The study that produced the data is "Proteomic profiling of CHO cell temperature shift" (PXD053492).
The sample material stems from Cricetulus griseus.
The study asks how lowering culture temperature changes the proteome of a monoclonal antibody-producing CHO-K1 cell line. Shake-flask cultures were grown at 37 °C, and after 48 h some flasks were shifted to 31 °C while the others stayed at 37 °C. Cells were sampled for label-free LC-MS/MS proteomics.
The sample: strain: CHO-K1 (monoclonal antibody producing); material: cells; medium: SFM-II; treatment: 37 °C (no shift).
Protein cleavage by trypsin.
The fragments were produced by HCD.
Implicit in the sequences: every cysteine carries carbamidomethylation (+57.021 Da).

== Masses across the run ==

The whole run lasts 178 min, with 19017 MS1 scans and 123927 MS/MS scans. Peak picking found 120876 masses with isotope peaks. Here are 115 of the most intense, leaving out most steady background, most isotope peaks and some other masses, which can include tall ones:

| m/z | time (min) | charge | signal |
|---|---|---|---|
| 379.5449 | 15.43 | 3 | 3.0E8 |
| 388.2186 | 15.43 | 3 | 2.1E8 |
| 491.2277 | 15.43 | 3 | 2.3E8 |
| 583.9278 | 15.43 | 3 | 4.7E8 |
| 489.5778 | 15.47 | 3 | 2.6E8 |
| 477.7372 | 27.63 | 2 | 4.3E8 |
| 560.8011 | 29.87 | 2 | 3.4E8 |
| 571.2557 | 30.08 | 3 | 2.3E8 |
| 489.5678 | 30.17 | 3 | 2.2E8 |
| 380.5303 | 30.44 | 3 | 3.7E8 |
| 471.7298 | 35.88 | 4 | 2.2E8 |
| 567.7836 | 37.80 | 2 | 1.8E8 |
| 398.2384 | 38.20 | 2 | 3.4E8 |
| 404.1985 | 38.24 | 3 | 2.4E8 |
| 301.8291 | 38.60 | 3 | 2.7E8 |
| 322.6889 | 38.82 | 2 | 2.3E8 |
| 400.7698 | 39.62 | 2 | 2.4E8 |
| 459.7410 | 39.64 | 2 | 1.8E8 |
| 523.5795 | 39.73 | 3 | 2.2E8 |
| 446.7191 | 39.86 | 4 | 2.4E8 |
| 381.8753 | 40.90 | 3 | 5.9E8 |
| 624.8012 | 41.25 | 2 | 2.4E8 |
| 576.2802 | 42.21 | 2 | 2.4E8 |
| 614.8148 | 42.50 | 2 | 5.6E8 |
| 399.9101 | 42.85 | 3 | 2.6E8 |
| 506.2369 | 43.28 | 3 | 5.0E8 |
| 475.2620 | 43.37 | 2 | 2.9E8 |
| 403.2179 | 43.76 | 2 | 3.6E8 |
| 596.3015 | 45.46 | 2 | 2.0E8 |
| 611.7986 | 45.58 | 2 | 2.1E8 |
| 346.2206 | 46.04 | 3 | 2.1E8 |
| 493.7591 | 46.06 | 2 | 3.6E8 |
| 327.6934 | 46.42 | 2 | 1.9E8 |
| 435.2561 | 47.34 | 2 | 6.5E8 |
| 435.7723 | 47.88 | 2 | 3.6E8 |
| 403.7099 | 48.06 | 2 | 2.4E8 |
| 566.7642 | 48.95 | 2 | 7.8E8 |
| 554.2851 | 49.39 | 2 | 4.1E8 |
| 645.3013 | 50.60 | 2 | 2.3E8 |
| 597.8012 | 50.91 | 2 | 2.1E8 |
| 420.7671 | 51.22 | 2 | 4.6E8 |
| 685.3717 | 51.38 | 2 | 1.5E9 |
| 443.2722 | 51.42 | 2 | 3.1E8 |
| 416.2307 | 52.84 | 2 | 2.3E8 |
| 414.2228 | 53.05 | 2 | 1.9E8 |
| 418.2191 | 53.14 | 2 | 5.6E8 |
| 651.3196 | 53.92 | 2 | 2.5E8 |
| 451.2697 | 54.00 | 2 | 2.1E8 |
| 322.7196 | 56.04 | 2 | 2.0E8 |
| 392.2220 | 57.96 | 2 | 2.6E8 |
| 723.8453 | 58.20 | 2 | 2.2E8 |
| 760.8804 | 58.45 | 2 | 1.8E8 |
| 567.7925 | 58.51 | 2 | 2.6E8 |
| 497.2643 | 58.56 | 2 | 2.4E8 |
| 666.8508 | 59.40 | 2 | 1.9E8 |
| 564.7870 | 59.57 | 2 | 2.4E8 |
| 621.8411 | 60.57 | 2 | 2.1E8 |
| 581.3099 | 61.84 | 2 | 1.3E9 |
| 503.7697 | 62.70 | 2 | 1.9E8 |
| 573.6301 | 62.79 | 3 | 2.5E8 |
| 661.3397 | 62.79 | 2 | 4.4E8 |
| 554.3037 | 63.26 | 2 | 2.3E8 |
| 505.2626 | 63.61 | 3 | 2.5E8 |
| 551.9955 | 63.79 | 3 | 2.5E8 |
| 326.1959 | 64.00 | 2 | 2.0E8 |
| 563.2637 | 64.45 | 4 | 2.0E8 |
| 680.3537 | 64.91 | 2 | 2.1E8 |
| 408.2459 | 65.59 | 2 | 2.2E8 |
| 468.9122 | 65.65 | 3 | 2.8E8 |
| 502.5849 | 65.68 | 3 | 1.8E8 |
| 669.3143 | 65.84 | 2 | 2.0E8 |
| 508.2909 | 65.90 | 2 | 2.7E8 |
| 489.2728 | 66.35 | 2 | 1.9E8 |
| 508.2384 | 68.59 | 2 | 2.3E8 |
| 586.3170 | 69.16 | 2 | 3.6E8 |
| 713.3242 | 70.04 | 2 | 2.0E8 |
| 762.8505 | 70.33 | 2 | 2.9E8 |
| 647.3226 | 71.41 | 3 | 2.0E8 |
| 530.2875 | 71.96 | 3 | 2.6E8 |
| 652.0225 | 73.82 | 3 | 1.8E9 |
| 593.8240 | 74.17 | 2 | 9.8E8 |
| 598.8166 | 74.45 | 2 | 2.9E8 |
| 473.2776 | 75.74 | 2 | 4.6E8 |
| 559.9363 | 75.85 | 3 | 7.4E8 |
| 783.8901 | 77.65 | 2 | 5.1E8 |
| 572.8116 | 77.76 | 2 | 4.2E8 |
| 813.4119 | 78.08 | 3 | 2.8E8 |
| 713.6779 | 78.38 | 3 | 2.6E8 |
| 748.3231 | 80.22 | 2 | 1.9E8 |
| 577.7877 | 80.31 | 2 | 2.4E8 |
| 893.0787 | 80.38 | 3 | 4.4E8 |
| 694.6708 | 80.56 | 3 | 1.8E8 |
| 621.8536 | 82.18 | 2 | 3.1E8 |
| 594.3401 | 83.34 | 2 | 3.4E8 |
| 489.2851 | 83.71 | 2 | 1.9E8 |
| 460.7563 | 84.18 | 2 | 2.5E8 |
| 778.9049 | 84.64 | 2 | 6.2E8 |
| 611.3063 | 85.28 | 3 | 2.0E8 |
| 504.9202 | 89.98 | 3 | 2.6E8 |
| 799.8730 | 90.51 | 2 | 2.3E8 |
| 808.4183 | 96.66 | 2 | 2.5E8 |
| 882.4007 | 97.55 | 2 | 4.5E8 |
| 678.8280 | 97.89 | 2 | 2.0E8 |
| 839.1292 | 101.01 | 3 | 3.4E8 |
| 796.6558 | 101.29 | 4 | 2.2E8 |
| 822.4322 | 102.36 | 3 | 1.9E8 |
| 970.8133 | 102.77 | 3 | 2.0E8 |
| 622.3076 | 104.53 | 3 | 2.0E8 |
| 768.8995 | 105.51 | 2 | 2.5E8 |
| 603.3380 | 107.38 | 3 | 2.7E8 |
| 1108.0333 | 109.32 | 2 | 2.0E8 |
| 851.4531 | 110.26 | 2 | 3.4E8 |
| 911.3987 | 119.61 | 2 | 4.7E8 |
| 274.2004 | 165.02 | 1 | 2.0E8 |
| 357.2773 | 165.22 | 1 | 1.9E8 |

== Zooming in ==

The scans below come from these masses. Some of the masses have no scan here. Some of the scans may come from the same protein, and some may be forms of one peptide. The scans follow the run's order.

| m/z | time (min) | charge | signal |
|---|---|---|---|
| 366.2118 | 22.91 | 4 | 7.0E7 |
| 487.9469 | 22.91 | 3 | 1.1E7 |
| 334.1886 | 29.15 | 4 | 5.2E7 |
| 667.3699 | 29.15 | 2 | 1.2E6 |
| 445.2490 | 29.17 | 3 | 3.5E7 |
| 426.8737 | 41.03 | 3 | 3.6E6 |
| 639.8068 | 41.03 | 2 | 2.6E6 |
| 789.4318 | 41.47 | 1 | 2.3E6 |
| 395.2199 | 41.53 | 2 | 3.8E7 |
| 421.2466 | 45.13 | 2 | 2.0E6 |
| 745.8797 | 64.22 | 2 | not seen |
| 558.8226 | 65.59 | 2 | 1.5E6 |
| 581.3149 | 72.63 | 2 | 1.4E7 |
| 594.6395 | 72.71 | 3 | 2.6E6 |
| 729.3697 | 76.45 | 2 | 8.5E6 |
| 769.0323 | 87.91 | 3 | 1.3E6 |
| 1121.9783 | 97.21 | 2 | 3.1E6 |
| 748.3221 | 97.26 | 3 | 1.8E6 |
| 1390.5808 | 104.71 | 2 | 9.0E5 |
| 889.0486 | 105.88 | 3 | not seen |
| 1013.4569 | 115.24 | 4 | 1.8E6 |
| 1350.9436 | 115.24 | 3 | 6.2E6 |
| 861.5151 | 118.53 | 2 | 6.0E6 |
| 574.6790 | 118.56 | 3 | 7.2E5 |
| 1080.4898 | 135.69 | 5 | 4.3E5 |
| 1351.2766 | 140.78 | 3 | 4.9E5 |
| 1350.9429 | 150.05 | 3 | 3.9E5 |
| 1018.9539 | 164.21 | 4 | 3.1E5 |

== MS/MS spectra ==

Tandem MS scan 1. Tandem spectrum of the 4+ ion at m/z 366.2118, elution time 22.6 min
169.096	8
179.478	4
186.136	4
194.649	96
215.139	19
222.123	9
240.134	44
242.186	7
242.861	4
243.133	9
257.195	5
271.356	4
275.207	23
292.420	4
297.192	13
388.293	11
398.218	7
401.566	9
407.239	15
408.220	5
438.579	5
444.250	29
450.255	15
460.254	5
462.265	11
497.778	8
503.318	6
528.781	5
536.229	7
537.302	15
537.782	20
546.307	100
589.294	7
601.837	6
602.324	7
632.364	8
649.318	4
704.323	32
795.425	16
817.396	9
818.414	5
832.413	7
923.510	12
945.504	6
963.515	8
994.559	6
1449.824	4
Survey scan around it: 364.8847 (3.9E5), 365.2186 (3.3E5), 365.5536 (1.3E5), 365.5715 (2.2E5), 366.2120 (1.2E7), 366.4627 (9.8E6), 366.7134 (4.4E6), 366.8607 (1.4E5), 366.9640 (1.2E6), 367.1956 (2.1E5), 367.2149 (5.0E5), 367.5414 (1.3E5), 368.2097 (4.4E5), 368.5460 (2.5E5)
Proposed peptide: LEKPAKYEDIKK
Probability correct: 99%
Source protein: Glyceraldehyde-3-phosphate dehydrogenase (GAPDH, P17244)
Peak annotations: y9++ at 546.307, y3++ at 194.649, int PAKYED at 704.323, y2 at 275.207, b9++ at 537.782, a2 at 215.139, y6 at 795.425, y10+++ at 407.239, y11+++ at 450.255, y9-H2O++ at 537.302, int KPA at 297.192, y7 at 923.510, y7++ at 462.265, y3 at 388.293, b2 at 243.133, y5 at 632.364, y8++ at 497.778, int PA at 169.096, int PAKYE at 589.294, int IK at 242.186, y6++ at 398.218, y4 at 503.318, y10-NH3++ at 601.837, y8 at 994.559, b9-H2O++ at 528.781, int PAKY at 460.254, y3-NH3++ at 186.136

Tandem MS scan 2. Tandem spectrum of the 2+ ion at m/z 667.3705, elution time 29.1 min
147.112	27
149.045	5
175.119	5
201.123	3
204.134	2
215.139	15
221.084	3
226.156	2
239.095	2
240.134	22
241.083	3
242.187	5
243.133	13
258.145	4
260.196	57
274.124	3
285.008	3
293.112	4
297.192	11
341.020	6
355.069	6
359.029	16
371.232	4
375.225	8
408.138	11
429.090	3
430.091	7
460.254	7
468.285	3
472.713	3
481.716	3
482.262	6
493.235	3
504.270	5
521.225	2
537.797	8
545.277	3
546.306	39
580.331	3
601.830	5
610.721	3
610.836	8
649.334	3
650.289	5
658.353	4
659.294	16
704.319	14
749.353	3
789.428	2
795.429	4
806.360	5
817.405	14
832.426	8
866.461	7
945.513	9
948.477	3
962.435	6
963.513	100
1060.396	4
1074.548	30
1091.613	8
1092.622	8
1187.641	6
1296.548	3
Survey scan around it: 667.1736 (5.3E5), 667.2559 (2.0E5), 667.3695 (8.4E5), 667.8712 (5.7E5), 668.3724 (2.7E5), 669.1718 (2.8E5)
Relative to scan 1, this peptide measures about 128.09 Da lighter. Recurring here: scan 1's b2. Shifted by that mass: scan 1's y2 to 147.112 (y1 here), y3 to 260.196 (y2 here), y4 to 375.225 (y3 here), y5 to 504.270 (y4 here), y7 to 795.429 (y6 here).
Proposed peptide: LEKPAKYEDIK
Probability correct: 99%
Source protein: Glyceraldehyde-3-phosphate dehydrogenase (GAPDH, P17244)
Peak annotations: y8 at 963.513, y2 at 260.196, y9++ at 546.306, b9 at 1074.548, y1 at 147.112, int EK-H2O at 240.134, a2 at 215.139, b2 at 243.133, int KPA at 297.192, int YED at 408.138, y8-H2O at 945.513, y9 isotope at 1092.622, y9 at 1091.613, y9-NH3++ at 537.797, y3 at 375.225, y10++ at 610.836, y7 at 866.461, int PAKY at 460.254, y8++ at 482.262, b10 at 1187.641, y4 at 504.270, y2-H2O at 242.187, y10-H2O++ at 601.830, y6 at 795.429, int EK at 258.145, int YE at 293.112, b3 at 371.232, b4 at 468.285, int YEDI at 521.225, int KP at 226.156

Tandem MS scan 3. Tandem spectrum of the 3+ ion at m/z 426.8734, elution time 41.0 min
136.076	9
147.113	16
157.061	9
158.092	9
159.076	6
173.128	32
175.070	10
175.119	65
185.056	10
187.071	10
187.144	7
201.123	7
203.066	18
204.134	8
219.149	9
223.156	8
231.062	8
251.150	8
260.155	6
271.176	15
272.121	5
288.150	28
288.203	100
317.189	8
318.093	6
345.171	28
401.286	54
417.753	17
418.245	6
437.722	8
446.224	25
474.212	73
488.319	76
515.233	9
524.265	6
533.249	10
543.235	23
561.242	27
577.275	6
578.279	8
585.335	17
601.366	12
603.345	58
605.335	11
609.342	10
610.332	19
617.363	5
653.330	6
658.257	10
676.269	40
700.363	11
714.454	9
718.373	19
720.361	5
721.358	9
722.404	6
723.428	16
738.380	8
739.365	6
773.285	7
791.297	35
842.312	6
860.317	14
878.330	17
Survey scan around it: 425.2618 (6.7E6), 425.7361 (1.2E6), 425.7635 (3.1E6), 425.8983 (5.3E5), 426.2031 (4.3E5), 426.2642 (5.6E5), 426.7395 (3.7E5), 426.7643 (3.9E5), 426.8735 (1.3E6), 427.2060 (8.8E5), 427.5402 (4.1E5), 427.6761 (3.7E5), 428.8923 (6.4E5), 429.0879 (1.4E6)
Proposed peptide: RMGESDDSILR
Probability correct: 99%
Source protein: 40S ribosomal protein S21 (Rps21, G3HGW7)
Peak annotations: y2 at 288.203, y4 at 488.319, b4 at 474.212, y1 at 175.119, y5 at 603.345, y3 at 401.286, b6 at 676.269, b7 at 791.297, int SI-CO at 173.128, b3 at 345.171, b2 at 288.150, b5 at 561.242, b5-H2O at 543.235, y6 at 718.373, int SD at 203.066, b8 at 878.330, y5-H2O at 585.335, y2-NH3 at 271.176, b8-H2O at 860.317, y6-H2O at 700.363, a5 at 533.249, b6-H2O at 658.257, int SD-CO at 175.070, int SD-H2O at 185.056, int GE at 187.071, y1-NH3 at 158.092, int DD at 231.062, b7-H2O at 773.285, int SI at 201.123, a2 at 260.155, int GE-CO at 159.076, int SDD at 318.093, b5-H2O++ at 272.121

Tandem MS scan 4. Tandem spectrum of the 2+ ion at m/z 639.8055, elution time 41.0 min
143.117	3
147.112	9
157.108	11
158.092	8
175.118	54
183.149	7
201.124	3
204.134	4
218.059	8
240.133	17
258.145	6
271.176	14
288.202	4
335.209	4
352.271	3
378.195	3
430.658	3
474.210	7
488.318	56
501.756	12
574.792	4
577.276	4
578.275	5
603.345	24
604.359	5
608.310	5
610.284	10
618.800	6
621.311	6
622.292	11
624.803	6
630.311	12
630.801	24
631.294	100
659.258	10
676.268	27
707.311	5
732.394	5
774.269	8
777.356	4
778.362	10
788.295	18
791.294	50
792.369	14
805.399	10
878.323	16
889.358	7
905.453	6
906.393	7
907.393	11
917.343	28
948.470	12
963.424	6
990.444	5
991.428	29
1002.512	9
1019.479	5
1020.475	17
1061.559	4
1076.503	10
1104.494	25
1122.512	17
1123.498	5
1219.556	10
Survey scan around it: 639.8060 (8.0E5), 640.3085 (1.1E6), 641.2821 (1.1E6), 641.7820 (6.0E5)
The same neutral mass as scan 3, at another charge and at about the same time. Shared peaks include scan 3's b4, b6, b7, b8, y1, y2, y4 and y5.
Proposed peptide: RMGESDDSILR
Probability correct: 99%
Source protein: 40S ribosomal protein S21 (Rps21, G3HGW7)
Peak annotations: p-NH3++ at 631.294, y4 at 488.318, y1 at 175.118, b7 at 791.294, b6 at 676.268, b10 at 1104.494, p-H2O++ at 630.801, y5 at 603.345, y10 at 1122.512, b8 at 878.323, y2-NH3 at 271.176, y1-H2O at 157.108, y7 at 805.399, a10 at 1076.503, y1-NH3 at 158.092, b7-NH3 at 774.269, b4 at 474.210, y2 at 288.202, b8-H2O++ at 430.658, int SI at 201.124

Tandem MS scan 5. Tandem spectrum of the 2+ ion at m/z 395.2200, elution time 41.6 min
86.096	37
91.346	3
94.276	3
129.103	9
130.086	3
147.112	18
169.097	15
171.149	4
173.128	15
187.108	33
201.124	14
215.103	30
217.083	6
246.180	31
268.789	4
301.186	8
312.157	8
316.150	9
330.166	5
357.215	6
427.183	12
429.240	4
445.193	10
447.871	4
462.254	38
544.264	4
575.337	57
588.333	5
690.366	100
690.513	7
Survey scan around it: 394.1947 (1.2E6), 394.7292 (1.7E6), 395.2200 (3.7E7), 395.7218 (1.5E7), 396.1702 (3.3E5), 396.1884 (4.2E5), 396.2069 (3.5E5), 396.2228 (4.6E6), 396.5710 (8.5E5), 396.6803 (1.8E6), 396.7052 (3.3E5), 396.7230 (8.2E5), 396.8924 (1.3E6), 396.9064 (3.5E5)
Proposed peptide: VDISEVK
Probability correct: 99%
Source protein: 60S ribosomal protein L6 (LOC100770677, A0A3L7HPP8)
Peak annotations: y6 at 690.366, y5 at 575.337, y4 at 462.254, imm(L/I) at 86.096, a2 at 187.108, y2 at 246.180, b2 at 215.103, y1 at 147.112, int IS-CO at 173.128, int IS at 201.124, int DISE at 445.193, int DIS at 316.150, y1-H2O at 129.103, int ISE-H2O at 312.157, y3-H2O at 357.215, int SE at 217.083, int ISE at 330.166, b5 at 544.264, y1-NH3 at 130.086

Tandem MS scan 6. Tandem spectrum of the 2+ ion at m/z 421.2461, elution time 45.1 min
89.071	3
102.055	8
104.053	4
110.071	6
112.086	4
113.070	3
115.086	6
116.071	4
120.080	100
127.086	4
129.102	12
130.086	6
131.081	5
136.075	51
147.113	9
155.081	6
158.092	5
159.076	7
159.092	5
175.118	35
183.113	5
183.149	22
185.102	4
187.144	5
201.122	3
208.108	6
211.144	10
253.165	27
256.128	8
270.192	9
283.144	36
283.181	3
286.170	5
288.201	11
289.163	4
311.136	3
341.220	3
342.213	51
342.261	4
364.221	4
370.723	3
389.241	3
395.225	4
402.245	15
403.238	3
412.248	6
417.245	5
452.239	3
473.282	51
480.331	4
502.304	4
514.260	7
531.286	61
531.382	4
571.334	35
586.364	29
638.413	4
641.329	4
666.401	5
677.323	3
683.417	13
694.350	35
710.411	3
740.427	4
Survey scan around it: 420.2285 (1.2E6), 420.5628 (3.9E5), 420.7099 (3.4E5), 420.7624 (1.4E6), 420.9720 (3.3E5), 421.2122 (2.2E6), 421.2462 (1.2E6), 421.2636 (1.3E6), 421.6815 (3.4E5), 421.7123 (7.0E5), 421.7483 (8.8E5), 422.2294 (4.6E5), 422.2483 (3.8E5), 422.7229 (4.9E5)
Proposed peptide: TGPLALNR
Probability correct: 99%
Source protein: 60S ribosomal protein L6 (LOC100770677, A0A3L7HPP8)
Peak annotations: y6++ at 342.213, y4 at 473.282, y1 at 175.118, y5 at 586.364, y3 at 402.245, y6 at 683.417, b3 at 256.128, b2 at 159.076, y1-NH3 at 158.092, a2 at 131.081, imm(R-NH3) at 112.086, y2 at 289.163, y7++ at 370.723

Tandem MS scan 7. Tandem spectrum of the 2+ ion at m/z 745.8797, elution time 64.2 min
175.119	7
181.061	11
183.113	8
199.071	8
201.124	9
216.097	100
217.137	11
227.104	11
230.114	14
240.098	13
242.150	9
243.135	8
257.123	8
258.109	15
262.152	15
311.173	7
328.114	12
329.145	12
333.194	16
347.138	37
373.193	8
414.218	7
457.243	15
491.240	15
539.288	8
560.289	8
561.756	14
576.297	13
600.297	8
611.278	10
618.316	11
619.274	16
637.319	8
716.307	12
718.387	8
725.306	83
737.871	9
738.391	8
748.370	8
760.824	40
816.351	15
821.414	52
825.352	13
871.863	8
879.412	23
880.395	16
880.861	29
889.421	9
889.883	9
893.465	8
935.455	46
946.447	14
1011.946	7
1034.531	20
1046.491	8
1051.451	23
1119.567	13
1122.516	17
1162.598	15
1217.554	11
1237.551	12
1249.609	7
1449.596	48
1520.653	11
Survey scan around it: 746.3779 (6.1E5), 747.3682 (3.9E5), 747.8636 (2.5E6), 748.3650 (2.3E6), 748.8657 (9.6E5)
Proposed peptide: VTQQVNPIFSDSR
Probability correct: 99%
Source protein: GMP reductase (Gmpr2, G3HDD3)
Peak annotations: y7 at 821.414, y8 at 935.455, y9 at 1034.531, y10 at 1162.598, y2 at 262.152, b4 at 457.243, y5 at 611.278, b2 at 201.124, b5-NH3 at 539.288, b2-H2O at 183.113, y11-NH3++ at 637.319, y1 at 175.119, b3-H2O at 311.173

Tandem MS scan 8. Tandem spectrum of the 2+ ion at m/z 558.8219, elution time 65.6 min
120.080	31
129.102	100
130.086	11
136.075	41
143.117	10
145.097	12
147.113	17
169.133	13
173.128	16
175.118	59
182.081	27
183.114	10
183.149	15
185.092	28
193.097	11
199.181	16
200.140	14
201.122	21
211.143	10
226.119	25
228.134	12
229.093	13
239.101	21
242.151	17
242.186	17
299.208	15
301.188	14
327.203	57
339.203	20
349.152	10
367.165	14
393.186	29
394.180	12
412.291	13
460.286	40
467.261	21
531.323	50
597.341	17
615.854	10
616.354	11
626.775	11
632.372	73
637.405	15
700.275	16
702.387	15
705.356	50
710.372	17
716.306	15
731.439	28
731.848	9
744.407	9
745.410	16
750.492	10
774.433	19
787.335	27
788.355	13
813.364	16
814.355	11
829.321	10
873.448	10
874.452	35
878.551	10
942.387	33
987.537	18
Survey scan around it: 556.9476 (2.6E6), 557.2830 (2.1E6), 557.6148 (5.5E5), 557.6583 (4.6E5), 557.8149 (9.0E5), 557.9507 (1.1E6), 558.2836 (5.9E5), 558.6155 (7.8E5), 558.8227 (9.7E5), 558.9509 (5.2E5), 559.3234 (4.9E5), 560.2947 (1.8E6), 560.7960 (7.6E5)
Proposed peptide: IKAVPQLQGY
Probability correct: 99%
Source protein: 60S ribosomal protein L6 (LOC100770677, A0A3L7HPP8)
Peak annotations: y6 at 705.356, imm(Y) at 136.075, y1 at 182.081, y2 at 239.101, b2 at 242.186, b6 at 637.405, y3 at 367.165, b4 at 412.291, b7 at 750.492, y3-H2O at 349.152, b8 at 878.551

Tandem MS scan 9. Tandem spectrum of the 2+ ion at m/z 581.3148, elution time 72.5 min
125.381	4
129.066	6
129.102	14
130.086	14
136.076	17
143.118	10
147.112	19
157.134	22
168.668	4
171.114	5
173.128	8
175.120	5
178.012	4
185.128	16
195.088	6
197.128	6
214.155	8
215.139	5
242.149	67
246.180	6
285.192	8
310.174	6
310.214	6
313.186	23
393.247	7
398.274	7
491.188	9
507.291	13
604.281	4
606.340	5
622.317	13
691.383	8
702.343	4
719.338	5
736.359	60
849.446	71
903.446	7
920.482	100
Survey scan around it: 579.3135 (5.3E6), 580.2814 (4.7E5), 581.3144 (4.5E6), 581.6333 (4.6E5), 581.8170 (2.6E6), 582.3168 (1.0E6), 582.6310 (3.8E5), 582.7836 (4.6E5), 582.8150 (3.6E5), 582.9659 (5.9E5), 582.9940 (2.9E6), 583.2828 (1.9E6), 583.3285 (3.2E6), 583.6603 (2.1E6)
Proposed peptide: AGIALNDNFVK
Probability correct: 99%
Source protein: Glyceraldehyde-3-phosphate dehydrogenase (GAPDH, P17244)
Peak annotations: y8 at 920.482, y7 at 849.446, b3 at 242.149, y6 at 736.359, b4 at 313.186, int IA-CO at 157.134, y1 at 147.112, int IA at 185.128, y1-H2O at 129.102, y1-NH3 at 130.086, y5 at 622.317, y4 at 507.291, int GI-CO at 143.118, int NDNF at 491.188, a3 at 214.155, a4 at 285.192, y3 at 393.247, y8-NH3 at 903.446, y2 at 246.180, b2 at 129.066, y6-NH3 at 719.338, int GI at 171.114

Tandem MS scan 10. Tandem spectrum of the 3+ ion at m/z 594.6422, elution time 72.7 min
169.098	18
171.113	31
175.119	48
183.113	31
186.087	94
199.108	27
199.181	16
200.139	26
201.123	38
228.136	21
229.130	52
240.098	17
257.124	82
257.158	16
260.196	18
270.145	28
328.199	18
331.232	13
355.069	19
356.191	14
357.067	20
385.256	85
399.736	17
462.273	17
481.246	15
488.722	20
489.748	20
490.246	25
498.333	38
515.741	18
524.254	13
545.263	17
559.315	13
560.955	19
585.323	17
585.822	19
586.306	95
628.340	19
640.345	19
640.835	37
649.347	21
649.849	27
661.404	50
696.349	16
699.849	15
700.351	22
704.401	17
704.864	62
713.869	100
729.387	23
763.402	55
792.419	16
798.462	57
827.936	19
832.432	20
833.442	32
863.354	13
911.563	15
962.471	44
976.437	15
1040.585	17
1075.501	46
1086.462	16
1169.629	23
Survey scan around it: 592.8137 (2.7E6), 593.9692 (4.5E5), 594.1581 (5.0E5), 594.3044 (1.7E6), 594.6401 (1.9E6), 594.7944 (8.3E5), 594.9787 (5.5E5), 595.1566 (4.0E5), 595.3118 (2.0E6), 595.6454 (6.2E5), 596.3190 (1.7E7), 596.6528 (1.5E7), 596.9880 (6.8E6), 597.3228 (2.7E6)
Proposed peptide: AGGAVEQEELHYIPIR
Probability correct: 99%
Source protein: Serine/threonine-protein kinase Nek9 (Nek9, A0A8C2QLT0)
Peak annotations: y11++ at 713.869, b3 at 186.087, y3 at 385.256, b4 at 257.124, y11-H2O++ at 704.864, y6 at 798.462, y12++ at 763.402, a4 at 229.130, y5 at 661.404, y1 at 175.119, y4 at 498.333, y10-NH3++ at 640.835, int AV at 171.113, y10++ isotope at 649.849, y9 at 1169.629, y10++ at 649.347, y9++ isotope at 585.822, y10-H2O++ at 640.345, a5 at 328.199, y9++ at 585.323, y8 at 1040.585, y6++ at 399.736, b5 at 356.191
Another precursor seems to contribute: QVEEEIMALK, charge 2, m/z 595.31; its peaks: b2 at 228.136, y2 at 260.196, y3 at 331.232, y4 at 462.273, y6 at 704.401, y7 at 833.442

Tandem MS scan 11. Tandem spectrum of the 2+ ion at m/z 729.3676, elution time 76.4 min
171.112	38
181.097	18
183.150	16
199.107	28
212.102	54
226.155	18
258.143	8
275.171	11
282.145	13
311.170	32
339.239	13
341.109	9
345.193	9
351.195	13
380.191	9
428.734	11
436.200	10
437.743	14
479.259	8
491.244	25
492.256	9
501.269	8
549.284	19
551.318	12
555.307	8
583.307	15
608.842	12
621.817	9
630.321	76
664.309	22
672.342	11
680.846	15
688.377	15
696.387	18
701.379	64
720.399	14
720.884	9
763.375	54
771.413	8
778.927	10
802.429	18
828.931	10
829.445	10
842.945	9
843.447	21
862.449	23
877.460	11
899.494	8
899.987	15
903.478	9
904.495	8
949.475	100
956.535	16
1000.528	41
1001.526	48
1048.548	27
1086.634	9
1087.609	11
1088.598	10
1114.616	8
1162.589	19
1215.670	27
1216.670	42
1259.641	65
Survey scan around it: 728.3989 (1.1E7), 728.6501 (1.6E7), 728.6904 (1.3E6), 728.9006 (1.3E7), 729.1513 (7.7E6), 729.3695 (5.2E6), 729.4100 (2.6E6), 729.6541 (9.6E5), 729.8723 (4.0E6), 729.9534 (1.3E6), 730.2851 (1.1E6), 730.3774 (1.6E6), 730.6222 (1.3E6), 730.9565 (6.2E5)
Proposed peptide: PTPNVSVVDLTCR
Probability correct: 99%
Source protein: Glyceraldehyde-3-phosphate dehydrogenase (GAPDH, P17244)
Peak annotations: y8 at 949.475, y11++ at 630.321, y11 at 1259.641, int PN at 212.102, y6 at 763.375, a2 at 171.112, int PNV at 311.170, b2 at 199.107, y9 at 1048.548, y7 at 862.449, y5 at 664.309, y10 at 1162.589, y4 at 549.284, b2-H2O at 181.097, y12++ at 680.846, y12-NH3++ at 672.342, y3 at 436.200, y11-NH3++ at 621.817

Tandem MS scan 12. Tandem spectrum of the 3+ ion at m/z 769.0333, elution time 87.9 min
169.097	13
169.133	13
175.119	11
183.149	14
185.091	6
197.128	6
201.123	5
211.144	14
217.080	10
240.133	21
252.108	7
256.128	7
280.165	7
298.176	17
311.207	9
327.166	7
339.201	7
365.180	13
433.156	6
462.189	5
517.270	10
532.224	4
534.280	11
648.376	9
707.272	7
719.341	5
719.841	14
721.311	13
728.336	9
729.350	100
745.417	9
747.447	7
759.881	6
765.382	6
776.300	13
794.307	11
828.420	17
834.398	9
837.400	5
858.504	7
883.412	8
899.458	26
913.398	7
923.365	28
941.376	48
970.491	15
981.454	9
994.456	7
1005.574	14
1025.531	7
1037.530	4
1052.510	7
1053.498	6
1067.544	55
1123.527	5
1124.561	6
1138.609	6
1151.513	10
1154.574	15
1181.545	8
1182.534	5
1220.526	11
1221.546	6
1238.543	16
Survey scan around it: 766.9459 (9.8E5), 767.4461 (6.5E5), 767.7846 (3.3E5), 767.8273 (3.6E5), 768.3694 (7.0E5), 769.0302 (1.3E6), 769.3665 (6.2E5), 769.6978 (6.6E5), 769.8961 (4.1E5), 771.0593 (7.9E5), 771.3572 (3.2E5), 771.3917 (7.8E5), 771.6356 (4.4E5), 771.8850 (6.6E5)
Proposed peptide: HNYYESFPLSPAAVPDNVER
Probability correct: 99%
Source protein: Bifunctional arginine demethylase and lysyl-hydroxylase JMJD6 (Jmjd6, A0A9J7GBN2)
Peak annotations: y6 at 729.350, y10 at 1067.544, b7 at 941.376, b7-H2O at 923.365, y8 at 899.458, int PAA at 240.133, int PLS at 298.176, y7 at 828.420, b10 at 1238.543, y9 at 970.491, y11 at 1154.574, int PL at 211.144, int PL-CO at 183.149, int PA at 169.097, int VP-CO at 169.133, b6-H2O at 776.300, y6++ at 365.180, y1 at 175.119, b6 at 794.307, b10-H2O at 1220.526, y10++ at 534.280, b9 at 1151.513, int ES at 217.080, y4 at 517.270, int PAAV at 339.201, b2 at 252.108, b5 at 707.272, int SPA at 256.128, int SPAA at 327.166, int PLS-H2O at 280.165, int VP at 197.128, int SP at 185.091, int LS at 201.123, b7-H2O++ at 462.189, b15++ at 837.400

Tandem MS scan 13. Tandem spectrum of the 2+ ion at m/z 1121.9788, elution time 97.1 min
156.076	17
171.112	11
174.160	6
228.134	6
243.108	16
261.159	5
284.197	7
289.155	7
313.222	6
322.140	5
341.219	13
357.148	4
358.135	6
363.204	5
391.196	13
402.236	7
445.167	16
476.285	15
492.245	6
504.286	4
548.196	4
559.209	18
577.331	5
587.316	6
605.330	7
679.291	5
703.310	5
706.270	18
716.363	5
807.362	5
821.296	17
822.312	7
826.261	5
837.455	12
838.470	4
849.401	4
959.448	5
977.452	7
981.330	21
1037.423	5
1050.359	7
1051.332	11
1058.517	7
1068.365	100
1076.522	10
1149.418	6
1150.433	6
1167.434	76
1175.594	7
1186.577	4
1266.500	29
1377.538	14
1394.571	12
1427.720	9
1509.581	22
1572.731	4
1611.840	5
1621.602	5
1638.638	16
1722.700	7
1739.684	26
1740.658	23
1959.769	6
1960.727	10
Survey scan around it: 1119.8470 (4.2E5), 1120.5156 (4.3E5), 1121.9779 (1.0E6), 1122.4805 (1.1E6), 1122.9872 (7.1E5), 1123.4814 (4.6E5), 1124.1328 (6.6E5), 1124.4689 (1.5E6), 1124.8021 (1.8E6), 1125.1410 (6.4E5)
Proposed peptide: GILGYTEDQVVSCDFNSDSH
Probability correct: 99%
Source protein: Glyceraldehyde-3-phosphate dehydrogenase (GAPDH, P17244)
Peak annotations: y9 at 1068.365, y10 at 1167.434, y11 at 1266.500, y15 at 1739.684, y13 at 1509.581, y8 at 981.330, y5 at 559.209, y6 at 706.270, y7 at 821.296, y1 at 156.076, y4 at 445.167, y14 at 1638.638, y2 at 243.108, a5 at 476.285, y12-NH3 at 1377.538, b4 at 341.219, y12 at 1394.571, b2 at 171.112, y9-NH3 at 1051.332, b10 at 1076.522, y9-H2O at 1050.359, b3 at 284.197, b11 at 1175.594, b10-H2O at 1058.517, b9 at 977.452, b6 at 605.330, y17 at 1959.769, b6-H2O at 587.316, y3 at 358.135, int QV at 228.134, y10-H2O at 1149.418, a4 at 313.222, a6 at 577.331, b9-H2O at 959.448, int GYT at 322.140, y14-NH3 at 1621.602, b7-H2O at 716.363, b5 at 504.286, b8 at 849.401

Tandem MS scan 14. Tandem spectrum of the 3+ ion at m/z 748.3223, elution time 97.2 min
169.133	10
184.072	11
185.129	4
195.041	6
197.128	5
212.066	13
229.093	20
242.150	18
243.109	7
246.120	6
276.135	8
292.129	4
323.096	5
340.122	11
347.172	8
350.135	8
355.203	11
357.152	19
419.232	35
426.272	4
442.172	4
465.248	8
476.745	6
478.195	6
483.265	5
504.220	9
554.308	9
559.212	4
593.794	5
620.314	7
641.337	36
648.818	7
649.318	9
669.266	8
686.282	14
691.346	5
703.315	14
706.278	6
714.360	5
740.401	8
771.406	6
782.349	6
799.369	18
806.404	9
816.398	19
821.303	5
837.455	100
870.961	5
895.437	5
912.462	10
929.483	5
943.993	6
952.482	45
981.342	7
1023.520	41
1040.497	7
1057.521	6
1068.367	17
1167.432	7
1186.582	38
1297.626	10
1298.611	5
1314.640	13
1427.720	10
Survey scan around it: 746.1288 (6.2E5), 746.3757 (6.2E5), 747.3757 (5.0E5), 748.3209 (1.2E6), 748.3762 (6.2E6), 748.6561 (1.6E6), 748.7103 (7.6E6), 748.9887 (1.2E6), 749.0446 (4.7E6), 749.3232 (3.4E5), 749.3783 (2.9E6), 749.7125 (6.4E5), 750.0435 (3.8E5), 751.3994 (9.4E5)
The same neutral mass as scan 13, in a different charge state and at about the same time. The peaks in common include that scan's y2, y5, y6, y7, y8, y9 and y10.
Proposed peptide: GILGYTEDQVVSCDFNSDSH
Probability correct: 90%
Source protein: Glyceraldehyde-3-phosphate dehydrogenase (GAPDH, P17244)
Peak annotations: y9 at 1068.367, y3-H2O at 340.122, y2 at 243.109, y8 at 981.342, y10 at 1167.432, y6 at 706.278, y7 at 821.303, y5 at 559.212

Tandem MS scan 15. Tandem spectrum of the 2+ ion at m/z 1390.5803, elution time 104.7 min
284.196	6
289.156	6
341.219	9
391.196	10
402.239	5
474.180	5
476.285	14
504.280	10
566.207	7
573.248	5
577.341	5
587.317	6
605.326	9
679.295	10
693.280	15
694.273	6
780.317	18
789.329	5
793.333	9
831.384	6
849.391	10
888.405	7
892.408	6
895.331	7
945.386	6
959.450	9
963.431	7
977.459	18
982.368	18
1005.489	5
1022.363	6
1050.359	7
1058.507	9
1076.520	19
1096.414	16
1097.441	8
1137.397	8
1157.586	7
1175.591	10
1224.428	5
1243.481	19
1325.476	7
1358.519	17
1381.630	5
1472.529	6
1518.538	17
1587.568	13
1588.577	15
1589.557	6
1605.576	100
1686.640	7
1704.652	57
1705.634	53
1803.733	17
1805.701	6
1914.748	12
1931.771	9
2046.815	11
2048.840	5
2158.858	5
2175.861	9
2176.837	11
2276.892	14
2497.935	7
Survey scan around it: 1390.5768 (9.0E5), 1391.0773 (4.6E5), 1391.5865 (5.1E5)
Relative to scan 14, the neutral mass is about 537.20 Da heavier. Shifted by that mass: that scan's y2 to 780.317 (y7 here), y5 to 1096.414 (y10 here), y6 to 1243.481 (y11 here), y7 to 1358.519 (y12 here), y8 to 1518.538 (y13 here).
Proposed peptide: GILGYTEDQVVSCDFNSDSHSSTFD
Probability correct: 99%
Source protein: Glyceraldehyde-3-phosphate dehydrogenase (GAPDH, P17244)
Peak annotations: y14 at 1605.576, y15 at 1704.652, b10 at 1076.520, y11 at 1243.481, y7 at 780.317, b9 at 977.459, y9 at 982.368, y12 at 1358.519, y13 at 1518.538, y16 at 1803.733, y10 at 1096.414, y6 at 693.280, y14-NH3 at 1588.577, y20 at 2276.892, a5 at 476.285, y14-H2O at 1587.568, y17-NH3 at 1914.748, y18 at 2046.815, b5 at 504.280, b11 at 1175.591, b8 at 849.391, b4 at 341.219, b10-H2O at 1058.507, y19 at 2175.861, b6 at 605.326, y17 at 1931.771, b9-H2O at 959.450, y8 at 895.331, y15-H2O at 1686.640, b11-H2O at 1157.586, b6-H2O at 587.317, b8-H2O at 831.384, b3 at 284.196, int TEDQ at 474.180

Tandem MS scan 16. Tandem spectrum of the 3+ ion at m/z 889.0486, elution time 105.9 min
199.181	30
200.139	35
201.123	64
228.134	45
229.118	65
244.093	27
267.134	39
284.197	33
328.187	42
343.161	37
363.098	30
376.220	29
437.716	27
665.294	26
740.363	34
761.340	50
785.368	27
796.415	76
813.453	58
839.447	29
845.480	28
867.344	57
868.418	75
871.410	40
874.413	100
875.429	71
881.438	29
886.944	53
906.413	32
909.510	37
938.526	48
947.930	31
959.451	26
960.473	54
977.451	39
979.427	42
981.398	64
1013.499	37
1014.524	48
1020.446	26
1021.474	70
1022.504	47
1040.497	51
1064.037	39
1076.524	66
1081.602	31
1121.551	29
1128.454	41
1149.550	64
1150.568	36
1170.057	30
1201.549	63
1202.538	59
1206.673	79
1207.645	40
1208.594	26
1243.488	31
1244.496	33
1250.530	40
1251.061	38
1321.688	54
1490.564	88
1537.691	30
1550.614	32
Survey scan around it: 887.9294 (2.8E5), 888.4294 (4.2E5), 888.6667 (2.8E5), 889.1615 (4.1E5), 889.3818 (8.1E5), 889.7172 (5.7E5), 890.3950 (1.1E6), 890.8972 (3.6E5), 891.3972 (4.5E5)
Against scan 15, the neutral mass is about 115.02 Da lighter. Shared peaks include that scan's b3, b9 and b10. Moved by the same mass: that scan's y7 to 665.294 (y6 here), y9 to 867.344 (y8 here), y10 to 981.398 (y9 here), y11 to 1128.454 (y10 here), y12 to 1243.488 (y11 here).
Proposed peptide: GILGYTEDQVVSCDFNSDSHSSTF
Probability correct: 90%
Source protein: Glyceraldehyde-3-phosphate dehydrogenase (GAPDH, P17244)
Peak annotations: y13 at 1490.564, b10 at 1076.524, y9 at 981.398, y8 at 867.344, y10 at 1128.454, b23++ at 1250.530, y2 at 267.134, b9 at 977.451, int DQV at 343.161, y11 isotope at 1244.496, b3 at 284.197, y11 at 1243.488, int SCD at 363.098, b14 at 1537.691, b9-H2O at 959.451, y6 at 665.294

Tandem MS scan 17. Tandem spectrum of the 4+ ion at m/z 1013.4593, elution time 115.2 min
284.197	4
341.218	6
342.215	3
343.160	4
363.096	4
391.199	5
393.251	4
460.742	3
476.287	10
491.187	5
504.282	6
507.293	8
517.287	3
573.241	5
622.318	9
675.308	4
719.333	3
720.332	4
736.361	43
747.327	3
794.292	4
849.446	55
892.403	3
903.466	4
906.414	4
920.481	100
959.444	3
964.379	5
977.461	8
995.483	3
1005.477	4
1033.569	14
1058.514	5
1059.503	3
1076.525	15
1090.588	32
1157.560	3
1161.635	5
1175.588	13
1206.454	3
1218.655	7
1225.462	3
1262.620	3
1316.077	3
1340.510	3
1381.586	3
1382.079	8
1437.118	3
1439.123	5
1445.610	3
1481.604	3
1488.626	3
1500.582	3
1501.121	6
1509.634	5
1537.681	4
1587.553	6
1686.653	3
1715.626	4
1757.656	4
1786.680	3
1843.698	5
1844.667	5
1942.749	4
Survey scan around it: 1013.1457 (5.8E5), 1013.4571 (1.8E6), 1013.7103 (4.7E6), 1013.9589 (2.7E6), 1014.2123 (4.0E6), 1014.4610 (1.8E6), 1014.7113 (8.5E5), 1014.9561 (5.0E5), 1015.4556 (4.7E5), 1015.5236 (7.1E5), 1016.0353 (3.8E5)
Compared with scan 15, the neutral mass is about 1270.66 Da heavier. The peaks in common include scan 15's b3, b4, b5, b9, b10 and b11.
Proposed peptide: GILGYTEDQVVSCDFNSDSHSSTFDAGAGIALNDNFVK
Probability correct: 99%
Source protein: Glyceraldehyde-3-phosphate dehydrogenase (GAPDH, P17244)
Peak annotations: y8 at 920.481, y7 at 849.446, y6 at 736.361, y10 at 1090.588, b10 at 1076.525, y9 at 1033.569, b11 at 1175.588, a5 at 476.287, y5 at 622.318, y4 at 507.293, b9 at 977.461, b25++ isotope at 1382.079, y12 at 1218.655, b29-NH3++ at 1501.121, b5 at 504.282, b4 at 341.218, int NDNF at 491.187, b29++ at 1509.634, y11 at 1161.635, b10-H2O at 1058.514, y8-NH3 at 903.466, int SCD at 363.096, b3 at 284.197, y3 at 393.251, int DQV at 343.160, b14 at 1537.681, b25++ at 1381.586, b27++ at 1445.610, b10-NH3 at 1059.503, y8++ at 460.742, y9++ at 517.287, b9-H2O at 959.444, y6-NH3 at 719.333, b12 at 1262.620

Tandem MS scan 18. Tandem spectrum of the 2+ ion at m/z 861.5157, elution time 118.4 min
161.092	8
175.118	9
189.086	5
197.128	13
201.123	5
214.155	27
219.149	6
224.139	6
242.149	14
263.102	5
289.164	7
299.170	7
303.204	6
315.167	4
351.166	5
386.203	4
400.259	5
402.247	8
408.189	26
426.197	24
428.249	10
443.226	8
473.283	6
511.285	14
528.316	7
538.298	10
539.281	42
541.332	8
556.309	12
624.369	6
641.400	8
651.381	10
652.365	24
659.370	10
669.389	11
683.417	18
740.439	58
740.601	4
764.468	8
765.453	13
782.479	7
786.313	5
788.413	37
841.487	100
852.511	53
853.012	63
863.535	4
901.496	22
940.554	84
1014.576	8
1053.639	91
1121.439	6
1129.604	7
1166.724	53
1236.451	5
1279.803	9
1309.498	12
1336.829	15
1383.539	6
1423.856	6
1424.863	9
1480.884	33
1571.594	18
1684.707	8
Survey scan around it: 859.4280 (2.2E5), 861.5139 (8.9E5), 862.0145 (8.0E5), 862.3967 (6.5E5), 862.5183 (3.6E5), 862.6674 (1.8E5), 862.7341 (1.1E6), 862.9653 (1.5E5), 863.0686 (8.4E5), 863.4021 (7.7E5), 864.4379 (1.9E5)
Compared with scan 6, the neutral mass is about 880.54 Da heavier. The peaks in common include scan 6's y1, y2, y3, y4 and y6.
Proposed peptide: QLGSGLLLVTGPLALNR
Probability correct: 99%
Source protein: 60S ribosomal protein L6 (LOC100770677, A0A3L7HPP8)
Peak annotations: y8 at 841.487, y10 at 1053.639, y9 at 940.554, p-NH3++ at 853.012, y7 at 740.439, p-H2O++ at 852.511, y11 at 1166.724, b6-NH3 at 539.281, y15 at 1480.884, a2 at 214.155, b7-NH3 at 652.365, b5-NH3 at 426.197, y6 at 683.417, y13 at 1336.829, b2 at 242.149, b8-NH3 at 765.453, b6 at 556.309, b7 at 669.389, b7-H2O at 651.381, b6-H2O at 538.298, y1 at 175.118, y12 at 1279.803, y14 isotope at 1424.863, b8-H2O at 764.468, a7 at 641.400, b5 at 443.226, y3 at 402.247, b3 at 299.170, y2 at 289.164, b8 at 782.479, a6 at 528.316, y14 at 1423.856, b2-H2O at 224.139, y4 at 473.283, int VT at 201.123, b4 at 386.203, b9-H2O at 863.535, int LGSG at 315.167
Another precursor seems to contribute: TSFDDRLEDDDFDLIEENLGVK, charge 3, m/z 862.40; its peaks: b2 at 189.086, y3 at 303.204, y6 at 659.370, y7 at 788.413, y8 at 901.496, y9 at 1014.576, y10 at 1129.604

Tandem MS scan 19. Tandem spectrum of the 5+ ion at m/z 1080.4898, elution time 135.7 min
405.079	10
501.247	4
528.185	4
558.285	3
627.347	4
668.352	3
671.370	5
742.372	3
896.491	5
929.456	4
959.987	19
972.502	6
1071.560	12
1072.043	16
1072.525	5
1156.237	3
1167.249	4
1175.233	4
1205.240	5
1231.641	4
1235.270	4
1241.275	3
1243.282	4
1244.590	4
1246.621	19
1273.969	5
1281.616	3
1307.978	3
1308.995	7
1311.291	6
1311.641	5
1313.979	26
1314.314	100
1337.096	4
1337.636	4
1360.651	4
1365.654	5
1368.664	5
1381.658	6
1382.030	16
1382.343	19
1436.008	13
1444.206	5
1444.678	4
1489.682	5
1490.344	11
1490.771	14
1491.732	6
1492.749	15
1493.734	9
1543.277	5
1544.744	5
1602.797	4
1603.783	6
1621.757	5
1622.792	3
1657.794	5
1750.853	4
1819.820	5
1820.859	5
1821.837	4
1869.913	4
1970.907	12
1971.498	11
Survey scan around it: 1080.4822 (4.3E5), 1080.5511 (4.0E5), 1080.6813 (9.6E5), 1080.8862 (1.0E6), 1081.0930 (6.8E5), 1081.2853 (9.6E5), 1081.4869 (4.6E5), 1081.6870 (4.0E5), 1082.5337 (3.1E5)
Proposed peptide: unknown

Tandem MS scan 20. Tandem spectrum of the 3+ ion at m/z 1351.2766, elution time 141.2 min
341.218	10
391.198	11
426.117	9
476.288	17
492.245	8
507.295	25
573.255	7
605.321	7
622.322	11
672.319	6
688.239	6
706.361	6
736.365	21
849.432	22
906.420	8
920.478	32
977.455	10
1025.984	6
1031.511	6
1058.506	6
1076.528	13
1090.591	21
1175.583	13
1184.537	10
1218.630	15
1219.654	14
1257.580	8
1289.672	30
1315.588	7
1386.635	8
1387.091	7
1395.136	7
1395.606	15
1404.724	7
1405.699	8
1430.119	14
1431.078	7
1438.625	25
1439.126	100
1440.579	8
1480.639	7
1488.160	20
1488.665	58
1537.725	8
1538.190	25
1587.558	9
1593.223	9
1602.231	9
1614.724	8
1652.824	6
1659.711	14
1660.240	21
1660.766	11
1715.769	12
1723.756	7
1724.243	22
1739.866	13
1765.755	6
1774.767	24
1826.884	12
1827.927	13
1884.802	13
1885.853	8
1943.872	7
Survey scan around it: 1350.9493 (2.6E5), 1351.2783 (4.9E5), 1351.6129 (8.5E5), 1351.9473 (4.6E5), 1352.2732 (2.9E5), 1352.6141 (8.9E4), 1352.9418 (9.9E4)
Relative to scan 17, the neutral mass is about 1.00 Da heavier. The peaks in common include that scan's b11, y4, y5, y6, y7, y8, y10 and y12.
Proposed peptide: GILGYTEDQVVSCDFN[Deamidated]SDSHSSTFDAGAGIALNDNFVK
Probability correct: 90%
Source protein: Glyceraldehyde-3-phosphate dehydrogenase (GAPDH, P17244)
Peak annotations: y27++ at 1439.126, y28++ at 1488.665, y8 at 920.478, y13 at 1289.672, y4 at 507.295, y29++ at 1538.190, y33++ at 1774.767, y7 at 849.432, y32++ at 1724.243, y6 at 736.365, y10 at 1090.591, y26++ at 1395.606, y12 at 1218.630, y27-H2O++ at 1430.119, y31++ at 1659.711, b10 at 1076.528, y35++ at 1884.802, b11 at 1175.583, y17 at 1739.866, b33++ at 1715.769, y18 at 1826.884, y5 at 622.322, y23++ at 1184.537, b4 at 341.218, b9 at 977.455, y30++ at 1602.231, y30-H2O++ at 1593.223, y26-NH3++ at 1387.091, y14 at 1404.724, b6 at 605.321, y25++ at 1315.588, y16 at 1652.824, y33-H2O++ at 1765.755, b10-H2O at 1058.506, y20++ at 1025.984

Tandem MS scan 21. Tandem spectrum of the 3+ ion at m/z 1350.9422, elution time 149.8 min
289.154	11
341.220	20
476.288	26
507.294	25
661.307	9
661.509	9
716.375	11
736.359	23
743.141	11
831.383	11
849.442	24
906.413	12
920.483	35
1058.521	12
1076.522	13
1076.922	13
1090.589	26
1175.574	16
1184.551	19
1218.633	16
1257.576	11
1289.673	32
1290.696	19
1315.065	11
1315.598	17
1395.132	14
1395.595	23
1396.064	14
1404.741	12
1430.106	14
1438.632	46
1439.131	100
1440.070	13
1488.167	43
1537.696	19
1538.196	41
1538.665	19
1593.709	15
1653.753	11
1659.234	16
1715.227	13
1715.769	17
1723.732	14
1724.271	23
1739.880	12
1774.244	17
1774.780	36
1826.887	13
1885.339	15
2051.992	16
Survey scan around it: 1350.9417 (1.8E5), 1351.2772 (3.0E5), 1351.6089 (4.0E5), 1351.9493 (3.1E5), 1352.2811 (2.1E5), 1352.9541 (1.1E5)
Same neutral mass as scan 17, at another charge, but 35 min later. Recurring here: scan 17's b11, b14, y4, y6, y7, y8, y10 and y12.
Proposed peptide: GILGYTEDQVVSCDFNSDSHSSTFDAGAGIALNDNFVK
Probability correct: 90%
Source protein: Glyceraldehyde-3-phosphate dehydrogenase (GAPDH, P17244)
Peak annotations: y27++ isotope at 1439.131, y27++ at 1438.632, y28++ at 1488.167, y8 at 920.483, y13 at 1289.673, y10 at 1090.589, y4 at 507.294, y7 at 849.442, y6 at 736.359, b4 at 341.220, b14 at 1537.696, y31++ at 1659.234, b11 at 1175.574, y12 at 1218.633, y32++ at 1723.732, y27-NH3++ at 1430.106, y26++ at 1395.132, b10 at 1076.522, y18 at 1826.887, y32-NH3++ at 1715.227, b10-H2O at 1058.521, y17 at 1739.880, b24-H2O++ at 1315.065, b7-H2O at 716.375, b8-H2O at 831.383, y24++ at 1257.576

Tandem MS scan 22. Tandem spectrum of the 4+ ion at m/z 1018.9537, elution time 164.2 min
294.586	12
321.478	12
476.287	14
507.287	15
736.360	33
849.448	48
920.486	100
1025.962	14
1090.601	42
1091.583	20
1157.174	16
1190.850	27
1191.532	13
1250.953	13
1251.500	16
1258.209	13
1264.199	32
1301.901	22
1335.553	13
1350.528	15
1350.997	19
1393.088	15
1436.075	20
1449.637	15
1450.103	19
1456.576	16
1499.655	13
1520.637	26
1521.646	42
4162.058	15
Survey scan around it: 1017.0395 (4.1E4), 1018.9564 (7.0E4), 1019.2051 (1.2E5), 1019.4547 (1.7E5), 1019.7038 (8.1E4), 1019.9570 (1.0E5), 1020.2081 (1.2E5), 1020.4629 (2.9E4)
Proposed peptide: GILGYTEDQVVSCDFNSDSHSSTFDAGAGIALNDNFVK + a sodium ion in place of a proton (+21.982 Da) (site open)
Probability correct: 40%
Source protein: Glyceraldehyde-3-phosphate dehydrogenase (GAPDH, P17244), if the peptide is right
Peak annotations: y8 at 920.486, y7 at 849.448, y10 at 1090.601, y6 at 736.360, b29++ at 1520.637, b27++ at 1456.576, y27++ at 1449.637, y4 at 507.287

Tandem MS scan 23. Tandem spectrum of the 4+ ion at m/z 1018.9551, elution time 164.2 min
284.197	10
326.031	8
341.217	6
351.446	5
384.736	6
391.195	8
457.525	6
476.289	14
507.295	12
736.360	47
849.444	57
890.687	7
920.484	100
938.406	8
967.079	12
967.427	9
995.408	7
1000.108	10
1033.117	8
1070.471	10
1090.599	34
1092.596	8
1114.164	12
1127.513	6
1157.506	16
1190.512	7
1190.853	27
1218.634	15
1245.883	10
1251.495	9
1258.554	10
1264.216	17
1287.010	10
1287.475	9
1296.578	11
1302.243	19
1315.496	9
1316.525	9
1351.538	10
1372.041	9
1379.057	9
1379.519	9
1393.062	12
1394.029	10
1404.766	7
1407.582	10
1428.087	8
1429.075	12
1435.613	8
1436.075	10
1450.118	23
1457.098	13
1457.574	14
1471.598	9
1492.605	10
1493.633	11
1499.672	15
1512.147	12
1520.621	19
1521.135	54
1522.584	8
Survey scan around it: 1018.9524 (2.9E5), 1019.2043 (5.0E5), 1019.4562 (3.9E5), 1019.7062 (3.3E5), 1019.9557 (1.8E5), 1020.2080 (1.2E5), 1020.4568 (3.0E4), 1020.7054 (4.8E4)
Proposed peptide: GILGYTEDQVVSCDFNSDSHSSTFDAGAGIALNDNFVK and a sodium ion in place of a proton (+21.982 Da), position not fixed by the fragments
Probability correct: 40%
Source protein: Glyceraldehyde-3-phosphate dehydrogenase (GAPDH, P17244), if the peptide is right
Peak annotations: y8 at 920.484, y7 at 849.444, b29++ isotope at 1521.135, y6 at 736.360, y10 at 1090.599, y33+++ isotope at 1190.853, b29++ at 1520.621, y12 at 1218.634, y4 at 507.295, b3 at 284.197, b26++ at 1428.087, y33+++ at 1190.512, b4 at 341.217

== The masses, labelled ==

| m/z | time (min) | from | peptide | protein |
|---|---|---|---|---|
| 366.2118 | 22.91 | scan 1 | LEKPAKYEDIKK | GAPDH |
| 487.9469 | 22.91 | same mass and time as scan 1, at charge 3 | LEKPAKYEDIKK | GAPDH |
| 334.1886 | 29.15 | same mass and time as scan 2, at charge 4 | LEKPAKYEDIK | GAPDH |
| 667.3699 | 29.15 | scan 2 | LEKPAKYEDIK | GAPDH |
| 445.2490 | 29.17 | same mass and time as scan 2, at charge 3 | LEKPAKYEDIK | GAPDH |
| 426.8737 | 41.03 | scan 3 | RMGESDDSILR | Rps21 |
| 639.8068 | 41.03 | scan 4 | RMGESDDSILR | Rps21 |
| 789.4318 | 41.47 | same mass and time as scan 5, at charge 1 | VDISEVK | 60S ribosomal protein L6 (A0A3L7HPP8) |
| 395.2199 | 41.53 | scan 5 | VDISEVK | 60S ribosomal protein L6 (A0A3L7HPP8) |
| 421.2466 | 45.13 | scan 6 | TGPLALNR | 60S ribosomal protein L6 (A0A3L7HPP8) |
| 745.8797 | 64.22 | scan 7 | VTQQVNPIFSDSR | Gmpr2 |
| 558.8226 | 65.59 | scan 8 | IKAVPQLQGY | 60S ribosomal protein L6 (A0A3L7HPP8) |
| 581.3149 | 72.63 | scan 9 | AGIALNDNFVK | GAPDH |
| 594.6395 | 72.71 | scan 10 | AGGAVEQEELHYIPIR | Nek9 |
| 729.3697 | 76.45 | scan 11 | PTPNVSVVDLTCR | GAPDH |
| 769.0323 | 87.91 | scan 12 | HNYYESFPLSPAAVPDNVER | Jmjd6 |
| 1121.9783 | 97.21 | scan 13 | GILGYTEDQVVSCDFNSDSH | GAPDH |
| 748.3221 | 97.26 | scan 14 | GILGYTEDQVVSCDFNSDSH | GAPDH |
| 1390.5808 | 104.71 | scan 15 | GILGYTEDQVVSCDFNSDSHSSTFD | GAPDH |
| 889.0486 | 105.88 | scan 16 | GILGYTEDQVVSCDFNSDSHSSTF | GAPDH |
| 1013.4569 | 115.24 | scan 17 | GILGYTEDQVVSCDFNSDSHSSTFDAGAGIALNDNFVK | GAPDH |
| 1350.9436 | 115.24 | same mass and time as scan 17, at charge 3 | GILGYTEDQVVSCDFNSDSHSSTFDAGAGIALNDNFVK | GAPDH |
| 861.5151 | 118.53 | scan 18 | QLGSGLLLVTGPLALNR | 60S ribosomal protein L6 (A0A3L7HPP8) |
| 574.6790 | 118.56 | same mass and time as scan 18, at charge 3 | QLGSGLLLVTGPLALNR | 60S ribosomal protein L6 (A0A3L7HPP8) |
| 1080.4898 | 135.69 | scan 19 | unknown | - |
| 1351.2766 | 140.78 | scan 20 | GILGYTEDQVVSCDFN[Deamidated]SDSHSSTFDAGAGIALNDNFVK | GAPDH |
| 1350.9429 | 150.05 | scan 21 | GILGYTEDQVVSCDFNSDSHSSTFDAGAGIALNDNFVK | GAPDH |
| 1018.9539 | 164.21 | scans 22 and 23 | GILGYTEDQVVSCDFNSDSHSSTFDAGAGIALNDNFVK, carrying a sodium ion in place of a proton (+21.982 Da) at an undetermined site (only a guess) | GAPDH, if the peptide is right |

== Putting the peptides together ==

- Scans 1, 2, 9, 11, 13, 14, 15, 16, 17, 20 and 21: 8 peptides of Glyceraldehyde-3-phosphate dehydrogenase (GAPDH, P17244). These scans cover residues 234-258 and 270-307 of its 333 residues. Scans 22 and 23 may belong here too.
- Scans 5, 6, 8 and 18: 4 peptides of 60S ribosomal protein L6 (LOC100770677, A0A3L7HPP8). These scans cover residues 170-186, 204-210 and 264-273 of its 291 residues.